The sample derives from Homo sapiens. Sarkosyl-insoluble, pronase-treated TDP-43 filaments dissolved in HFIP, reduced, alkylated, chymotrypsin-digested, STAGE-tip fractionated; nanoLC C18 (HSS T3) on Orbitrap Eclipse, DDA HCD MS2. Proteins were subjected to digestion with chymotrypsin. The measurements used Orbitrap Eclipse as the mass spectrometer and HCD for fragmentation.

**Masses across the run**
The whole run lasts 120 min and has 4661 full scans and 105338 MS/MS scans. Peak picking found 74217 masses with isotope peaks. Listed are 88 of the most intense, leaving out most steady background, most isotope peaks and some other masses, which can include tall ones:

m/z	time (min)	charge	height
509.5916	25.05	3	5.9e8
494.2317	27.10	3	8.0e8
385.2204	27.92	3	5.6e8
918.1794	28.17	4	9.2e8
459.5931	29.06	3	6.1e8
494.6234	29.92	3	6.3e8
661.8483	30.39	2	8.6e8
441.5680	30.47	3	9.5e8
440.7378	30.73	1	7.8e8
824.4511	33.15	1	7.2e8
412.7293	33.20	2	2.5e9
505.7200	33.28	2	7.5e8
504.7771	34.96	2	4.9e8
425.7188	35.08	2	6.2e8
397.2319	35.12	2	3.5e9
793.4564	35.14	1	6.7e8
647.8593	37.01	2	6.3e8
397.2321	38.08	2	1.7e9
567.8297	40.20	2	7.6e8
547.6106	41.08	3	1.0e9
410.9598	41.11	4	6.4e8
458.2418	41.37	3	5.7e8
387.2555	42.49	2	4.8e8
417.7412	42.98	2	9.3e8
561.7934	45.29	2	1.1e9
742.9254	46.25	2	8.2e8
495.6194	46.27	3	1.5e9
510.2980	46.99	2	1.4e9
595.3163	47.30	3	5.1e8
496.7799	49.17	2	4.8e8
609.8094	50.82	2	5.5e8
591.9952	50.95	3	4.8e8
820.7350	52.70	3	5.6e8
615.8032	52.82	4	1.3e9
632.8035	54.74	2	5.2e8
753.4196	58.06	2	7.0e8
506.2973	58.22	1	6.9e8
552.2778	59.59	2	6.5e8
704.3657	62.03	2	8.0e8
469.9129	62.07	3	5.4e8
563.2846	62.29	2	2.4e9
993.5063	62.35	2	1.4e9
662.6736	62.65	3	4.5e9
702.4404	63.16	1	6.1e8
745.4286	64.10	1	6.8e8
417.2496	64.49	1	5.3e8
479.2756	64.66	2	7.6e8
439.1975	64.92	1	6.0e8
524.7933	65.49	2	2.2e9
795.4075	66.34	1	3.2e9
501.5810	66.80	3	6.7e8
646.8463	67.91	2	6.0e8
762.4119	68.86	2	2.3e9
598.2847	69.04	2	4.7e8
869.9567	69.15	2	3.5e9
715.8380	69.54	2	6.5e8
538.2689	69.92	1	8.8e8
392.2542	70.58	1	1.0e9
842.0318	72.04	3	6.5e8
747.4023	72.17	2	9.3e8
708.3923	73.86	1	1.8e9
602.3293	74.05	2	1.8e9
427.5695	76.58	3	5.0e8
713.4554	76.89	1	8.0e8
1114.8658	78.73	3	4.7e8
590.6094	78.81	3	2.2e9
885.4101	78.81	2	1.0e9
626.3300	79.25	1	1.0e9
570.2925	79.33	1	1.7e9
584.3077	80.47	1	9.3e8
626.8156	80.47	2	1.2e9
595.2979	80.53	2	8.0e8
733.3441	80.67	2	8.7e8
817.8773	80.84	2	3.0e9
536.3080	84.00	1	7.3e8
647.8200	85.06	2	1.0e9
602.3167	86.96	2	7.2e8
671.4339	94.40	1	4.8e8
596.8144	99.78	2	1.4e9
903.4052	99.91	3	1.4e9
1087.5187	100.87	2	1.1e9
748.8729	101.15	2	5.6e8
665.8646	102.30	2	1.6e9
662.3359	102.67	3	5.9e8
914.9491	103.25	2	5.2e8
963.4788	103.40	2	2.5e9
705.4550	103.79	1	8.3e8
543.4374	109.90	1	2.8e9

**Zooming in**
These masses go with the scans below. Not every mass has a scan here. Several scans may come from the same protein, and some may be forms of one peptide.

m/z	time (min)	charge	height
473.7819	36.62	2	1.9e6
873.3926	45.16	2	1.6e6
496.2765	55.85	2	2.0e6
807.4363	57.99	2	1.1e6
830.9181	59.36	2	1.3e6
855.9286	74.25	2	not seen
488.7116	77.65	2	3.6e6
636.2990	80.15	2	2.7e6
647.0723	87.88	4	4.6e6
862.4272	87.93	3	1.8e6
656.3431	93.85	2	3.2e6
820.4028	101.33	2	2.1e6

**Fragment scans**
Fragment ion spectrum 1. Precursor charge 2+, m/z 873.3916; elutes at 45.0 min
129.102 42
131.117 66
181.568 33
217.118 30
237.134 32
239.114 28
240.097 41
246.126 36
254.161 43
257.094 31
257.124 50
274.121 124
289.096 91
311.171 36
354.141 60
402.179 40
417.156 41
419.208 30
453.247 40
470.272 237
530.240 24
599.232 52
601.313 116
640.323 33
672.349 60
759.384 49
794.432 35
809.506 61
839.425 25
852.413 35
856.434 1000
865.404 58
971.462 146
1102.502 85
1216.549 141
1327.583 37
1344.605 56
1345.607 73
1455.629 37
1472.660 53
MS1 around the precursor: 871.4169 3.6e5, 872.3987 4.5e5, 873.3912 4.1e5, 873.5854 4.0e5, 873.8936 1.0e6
Best match: LC[Carbamidomethyl]QQNMDPSAMPRPT
Match confidence: very strong
Competing matches: none
Protein: Disks large-associated protein 2 (DLGAP2, Q9P1A6)
Marked peaks:
856.43 y8
470.27 y4
971.46 y9
1216.55 y11
274.12 b2
601.31 y5
289.10 C[Carbamidomethyl]Q internal
1102.50 y10
1345.61 y12 13C
672.35 y6
1344.61 y12
1472.66 y13
257.12 QQ internal
759.38 y7
254.16 PR internal
417.16 C[Carbamidomethyl]QQ internal
453.25 y4-NH3
402.18 b3
1455.63 y13-NH3
1327.58 y12-NH3
246.13 a2
640.32 PSAMPR internal
217.12 y2
530.24 b4

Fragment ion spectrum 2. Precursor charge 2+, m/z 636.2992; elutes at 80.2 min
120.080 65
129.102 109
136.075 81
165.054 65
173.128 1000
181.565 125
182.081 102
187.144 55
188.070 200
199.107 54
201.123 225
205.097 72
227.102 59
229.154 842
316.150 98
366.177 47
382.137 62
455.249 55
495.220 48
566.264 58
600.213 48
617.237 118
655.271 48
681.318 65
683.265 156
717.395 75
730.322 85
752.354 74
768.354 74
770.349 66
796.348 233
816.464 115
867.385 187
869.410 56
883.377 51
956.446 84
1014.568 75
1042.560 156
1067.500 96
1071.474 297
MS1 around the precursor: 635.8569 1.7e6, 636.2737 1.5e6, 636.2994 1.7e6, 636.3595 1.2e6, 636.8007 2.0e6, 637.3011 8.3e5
Best match: SIDSVEDHLAW
Match confidence: very strong
Competing matches: none
Protein: Peroxiredoxin-6 (PRDX6, P30041)
Marked peaks:
173.13 a2
1071.47 y9
201.12 b2
316.15 b3
1067.50 b10
956.45 y8
205.10 y1
770.35 y6
382.14 EDH internal
869.41 y7
883.38 b8
495.22 EDHL internal
366.18 DHL internal

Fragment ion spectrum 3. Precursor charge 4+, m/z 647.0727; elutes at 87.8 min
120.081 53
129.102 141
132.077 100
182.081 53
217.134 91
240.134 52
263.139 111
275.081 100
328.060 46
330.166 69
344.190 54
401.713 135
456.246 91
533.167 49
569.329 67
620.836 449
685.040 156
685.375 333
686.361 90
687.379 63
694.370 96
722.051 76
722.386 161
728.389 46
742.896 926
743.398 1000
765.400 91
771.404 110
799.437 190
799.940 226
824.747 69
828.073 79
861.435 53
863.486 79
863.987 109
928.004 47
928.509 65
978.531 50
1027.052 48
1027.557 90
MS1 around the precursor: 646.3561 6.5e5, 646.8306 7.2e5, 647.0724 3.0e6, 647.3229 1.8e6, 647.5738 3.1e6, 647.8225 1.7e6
Best match: NC[Carbamidomethyl]EEPTEKLPFPIIDDRNREL
Match confidence: very strong
Competing matches: none
Protein: Peroxiredoxin-6 (PRDX6, P30041)
Marked peaks:
743.40 y12++ 13C
742.90 y12++
620.84 y10++
685.38 y17+++ 13C
799.94 y13++ 13C
799.44 y13++
685.04 y17+++
401.71 y6++
863.99 y14++ 13C
275.08 b2
694.37 y11++
456.25 PTEK internal
1027.56 y17++ 13C
863.49 y14++
569.33 PTEKL internal
928.51 y15++ 13C
120.08 Imm-F
978.53 y16++
533.17 b4
1027.05 y17++
928.00 y15++

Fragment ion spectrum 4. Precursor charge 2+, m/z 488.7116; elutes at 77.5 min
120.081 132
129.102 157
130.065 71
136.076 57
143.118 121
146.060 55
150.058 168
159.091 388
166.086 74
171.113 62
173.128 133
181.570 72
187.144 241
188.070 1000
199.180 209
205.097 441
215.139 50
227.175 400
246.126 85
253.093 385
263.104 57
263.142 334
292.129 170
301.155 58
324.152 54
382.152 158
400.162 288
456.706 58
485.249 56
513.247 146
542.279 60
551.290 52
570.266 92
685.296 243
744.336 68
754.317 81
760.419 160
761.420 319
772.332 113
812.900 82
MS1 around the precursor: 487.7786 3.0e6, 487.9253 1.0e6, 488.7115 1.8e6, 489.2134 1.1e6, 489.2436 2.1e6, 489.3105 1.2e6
Best match: HDFLGDSW
Match confidence: very strong
Competing matches: none
Protein: Peroxiredoxin-6 (PRDX6, P30041)
Marked peaks:
205.10 y1
159.09 Imm-W
253.09 b2
400.16 b3
685.30 b6
292.13 y2
382.15 b3-H2O
513.25 b4
120.08 Imm-F
772.33 b7
570.27 b5
754.32 b7-H2O
744.34 a7
485.25 a4

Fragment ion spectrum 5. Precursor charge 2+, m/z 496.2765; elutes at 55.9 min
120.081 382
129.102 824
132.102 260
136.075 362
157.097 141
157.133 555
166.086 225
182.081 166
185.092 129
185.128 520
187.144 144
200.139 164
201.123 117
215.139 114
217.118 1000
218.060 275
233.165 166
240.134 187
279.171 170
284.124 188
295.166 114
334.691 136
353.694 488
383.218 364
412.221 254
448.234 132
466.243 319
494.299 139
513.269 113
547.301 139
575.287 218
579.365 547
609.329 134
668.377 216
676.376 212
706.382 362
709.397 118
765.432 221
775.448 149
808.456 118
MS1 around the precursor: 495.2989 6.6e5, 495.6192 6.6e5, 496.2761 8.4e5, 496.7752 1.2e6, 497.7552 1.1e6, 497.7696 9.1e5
Best match: ALTPDAKYL
Match confidence: very strong
Competing matches: none
Protein: Disks large-associated protein 2 (DLGAP2, Q9P1A6)
Marked peaks:
157.13 a2
185.13 b2
353.69 y6++
706.38 y6
136.08 Imm-Y
132.10 y1
412.22 PDAK internal
575.29 PDAKY internal
284.12 PDA internal
494.30 y4
609.33 y5
295.17 y2

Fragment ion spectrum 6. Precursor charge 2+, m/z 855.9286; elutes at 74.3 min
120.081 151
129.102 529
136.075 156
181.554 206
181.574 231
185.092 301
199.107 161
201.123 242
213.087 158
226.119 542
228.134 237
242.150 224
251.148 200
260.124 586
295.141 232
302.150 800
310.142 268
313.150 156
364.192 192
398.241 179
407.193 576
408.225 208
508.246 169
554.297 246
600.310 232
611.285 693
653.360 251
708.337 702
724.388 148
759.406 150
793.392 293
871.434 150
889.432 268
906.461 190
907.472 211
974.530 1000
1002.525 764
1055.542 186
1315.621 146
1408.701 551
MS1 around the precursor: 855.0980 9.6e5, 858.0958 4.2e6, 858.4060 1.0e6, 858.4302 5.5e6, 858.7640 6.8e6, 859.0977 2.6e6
Best match: RTQVDTSTLPPPDPW at M+1
Match confidence: strong
Competing matches: none
Protein: Disks large-associated protein 2 (DLGAP2, Q9P1A6)
Marked peaks:
974.53 a9
302.15 y2
1002.53 b9
708.34 y6
611.29 y5
407.19 PPPD internal
1408.70 b13
889.43 b8
310.14 PPD internal
600.31 b5
871.43 b8-H2O

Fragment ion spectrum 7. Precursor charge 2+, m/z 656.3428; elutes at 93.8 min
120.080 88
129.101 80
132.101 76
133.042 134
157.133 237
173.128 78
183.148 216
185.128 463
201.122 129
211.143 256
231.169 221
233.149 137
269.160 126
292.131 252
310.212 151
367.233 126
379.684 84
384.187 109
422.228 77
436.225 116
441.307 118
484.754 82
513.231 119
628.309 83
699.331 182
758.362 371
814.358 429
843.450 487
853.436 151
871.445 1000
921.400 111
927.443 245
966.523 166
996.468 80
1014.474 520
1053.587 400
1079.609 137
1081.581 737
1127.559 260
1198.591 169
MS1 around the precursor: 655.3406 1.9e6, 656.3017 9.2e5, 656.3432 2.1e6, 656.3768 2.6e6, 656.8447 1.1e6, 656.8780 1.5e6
Best match: IALSIDSVEDHL
Match confidence: very strong
Competing matches: none
Protein: Peroxiredoxin-6 (PRDX6, P30041)
Marked peaks:
1014.47 y9
185.13 b2
814.36 y7
1127.56 y10
927.44 y8
157.13 a2
699.33 y6
1198.59 y11
269.16 y2
367.23 b4-H2O
513.23 y4
384.19 y3
996.47 y9-H2O
132.10 y1

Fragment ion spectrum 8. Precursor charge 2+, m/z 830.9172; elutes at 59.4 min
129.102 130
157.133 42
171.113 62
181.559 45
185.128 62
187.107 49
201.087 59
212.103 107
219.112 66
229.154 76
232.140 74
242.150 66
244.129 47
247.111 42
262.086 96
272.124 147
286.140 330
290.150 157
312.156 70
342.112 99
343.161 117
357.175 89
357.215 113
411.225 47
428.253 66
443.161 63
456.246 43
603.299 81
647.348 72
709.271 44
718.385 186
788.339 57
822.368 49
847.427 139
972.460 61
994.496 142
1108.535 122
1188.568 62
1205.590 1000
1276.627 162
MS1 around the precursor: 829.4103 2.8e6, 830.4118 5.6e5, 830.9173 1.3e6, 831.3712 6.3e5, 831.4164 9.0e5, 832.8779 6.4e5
Best match: LGDVAPNFEANTTVGR
Match confidence: very strong
Competing matches: none
Protein: Peroxiredoxin-6 (PRDX6, P30041)
Marked peaks:
1205.59 y11
286.14 b3
718.39 y7
1276.63 y12
272.12 GDV internal
994.50 y9
847.43 y8
1108.54 y10
343.16 GDVA internal
212.10 PN internal
603.30 y11++
232.14 y2
647.35 y6
428.25 a5
171.11 b2
1188.57 y11-NH3
201.09 EA internal
456.25 b5

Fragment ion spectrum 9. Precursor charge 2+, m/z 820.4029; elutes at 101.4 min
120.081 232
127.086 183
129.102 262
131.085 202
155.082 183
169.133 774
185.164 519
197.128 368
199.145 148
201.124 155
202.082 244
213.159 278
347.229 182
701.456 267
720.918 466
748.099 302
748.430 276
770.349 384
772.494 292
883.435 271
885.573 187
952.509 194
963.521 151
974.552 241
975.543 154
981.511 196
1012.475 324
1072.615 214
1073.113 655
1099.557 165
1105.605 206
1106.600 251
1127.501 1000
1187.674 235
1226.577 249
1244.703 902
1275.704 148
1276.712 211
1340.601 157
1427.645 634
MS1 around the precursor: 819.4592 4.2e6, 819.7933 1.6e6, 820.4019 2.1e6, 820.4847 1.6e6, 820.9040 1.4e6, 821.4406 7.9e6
Best match: VLSNVDELFDRGEF
Match confidence: very strong
Competing matches: none
Protein: Glycogenin-2 (GYG2, O15488)
Marked peaks:
1127.50 y9
1427.65 y12
185.16 a2
770.35 y6
1012.48 y8
213.16 b2
883.44 y7
1226.58 y10
120.08 Imm-F
1340.60 y11

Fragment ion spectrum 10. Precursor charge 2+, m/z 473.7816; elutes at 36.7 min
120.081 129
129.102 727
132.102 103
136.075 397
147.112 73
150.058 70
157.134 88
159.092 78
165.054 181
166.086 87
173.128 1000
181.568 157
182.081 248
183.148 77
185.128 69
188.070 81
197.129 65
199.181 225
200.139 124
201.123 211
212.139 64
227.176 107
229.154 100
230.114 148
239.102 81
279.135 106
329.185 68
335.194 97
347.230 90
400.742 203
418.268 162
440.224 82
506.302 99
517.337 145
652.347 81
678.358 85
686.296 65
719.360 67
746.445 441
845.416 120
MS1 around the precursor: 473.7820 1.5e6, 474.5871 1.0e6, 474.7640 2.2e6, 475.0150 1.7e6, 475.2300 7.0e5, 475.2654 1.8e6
Best match: SITQVASIK
Match confidence: very strong
Competing matches: none
Protein: Ras GTPase-activating protein nGAP (RASAL2, Q9UJF2)
Marked peaks:
173.13 a2
129.10 y1-H2O
746.45 y7
201.12 b2
418.27 y4
517.34 y5
347.23 y3
147.11 y1
329.19 TQV internal

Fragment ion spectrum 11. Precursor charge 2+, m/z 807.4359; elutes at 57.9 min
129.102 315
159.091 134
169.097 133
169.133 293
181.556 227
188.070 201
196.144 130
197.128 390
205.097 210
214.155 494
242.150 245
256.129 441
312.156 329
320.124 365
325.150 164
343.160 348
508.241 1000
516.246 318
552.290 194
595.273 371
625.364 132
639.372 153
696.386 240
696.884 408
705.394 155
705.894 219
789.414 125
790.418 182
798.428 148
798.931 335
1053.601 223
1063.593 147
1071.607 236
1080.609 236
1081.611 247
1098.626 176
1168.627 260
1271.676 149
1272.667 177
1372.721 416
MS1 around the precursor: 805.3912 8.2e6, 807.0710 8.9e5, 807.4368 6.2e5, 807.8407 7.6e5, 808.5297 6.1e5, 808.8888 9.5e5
Best match: QLTAEKRVATPVDW
Match confidence: strong
Competing matches: none
Protein: Peroxiredoxin-6 (PRDX6, P30041)
Marked peaks:
214.16 a2
1372.72 y12
696.88 b13-NH3++
197.13 PV internal
320.12 y2
312.16 PVD internal
516.25 y4
169.13 PV-CO internal
1081.61 b10-H2O 13C
242.15 b2
696.39 b13-H2O++
1080.61 b10-H2O
705.89 b13++ 13C
205.10 y1
1098.63 b10
705.39 b13++
1271.68 y11
798.43 prec-H2O++
159.09 Imm-W

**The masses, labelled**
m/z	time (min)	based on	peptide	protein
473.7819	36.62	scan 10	SITQVASIK	RASAL2
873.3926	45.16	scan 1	LC[Carbamidomethyl]QQNMDPSAMPRPT	DLGAP2
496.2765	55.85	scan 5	ALTPDAKYL	DLGAP2
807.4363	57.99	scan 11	QLTAEKRVATPVDW	PRDX6
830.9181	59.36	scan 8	LGDVAPNFEANTTVGR	PRDX6
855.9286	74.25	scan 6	RTQVDTSTLPPPDPW at M+1	DLGAP2
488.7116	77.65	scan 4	HDFLGDSW	PRDX6
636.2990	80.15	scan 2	SIDSVEDHLAW	PRDX6
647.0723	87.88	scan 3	NC[Carbamidomethyl]EEPTEKLPFPIIDDRNREL	PRDX6
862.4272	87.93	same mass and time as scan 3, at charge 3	NC[Carbamidomethyl]EEPTEKLPFPIIDDRNREL	PRDX6
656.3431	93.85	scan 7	IALSIDSVEDHL	PRDX6
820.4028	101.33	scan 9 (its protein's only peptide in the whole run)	VLSNVDELFDRGEF	GYG2 (rests on one peptide)

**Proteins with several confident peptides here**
- Scans 1, 5 and 6: 3 peptides of Disks large-associated protein 2 (DLGAP2, Q9P1A6). These scans cover residues 357-365, 833-847 and 926-940 of its 1054 residues.
- Scans 2, 3, 4, 7, 8 and 11: 6 peptides of Peroxiredoxin-6 (PRDX6, P30041). These scans cover residues 7-22, 26-33, 69-82, 90-110 and 168-181 of its 224 residues.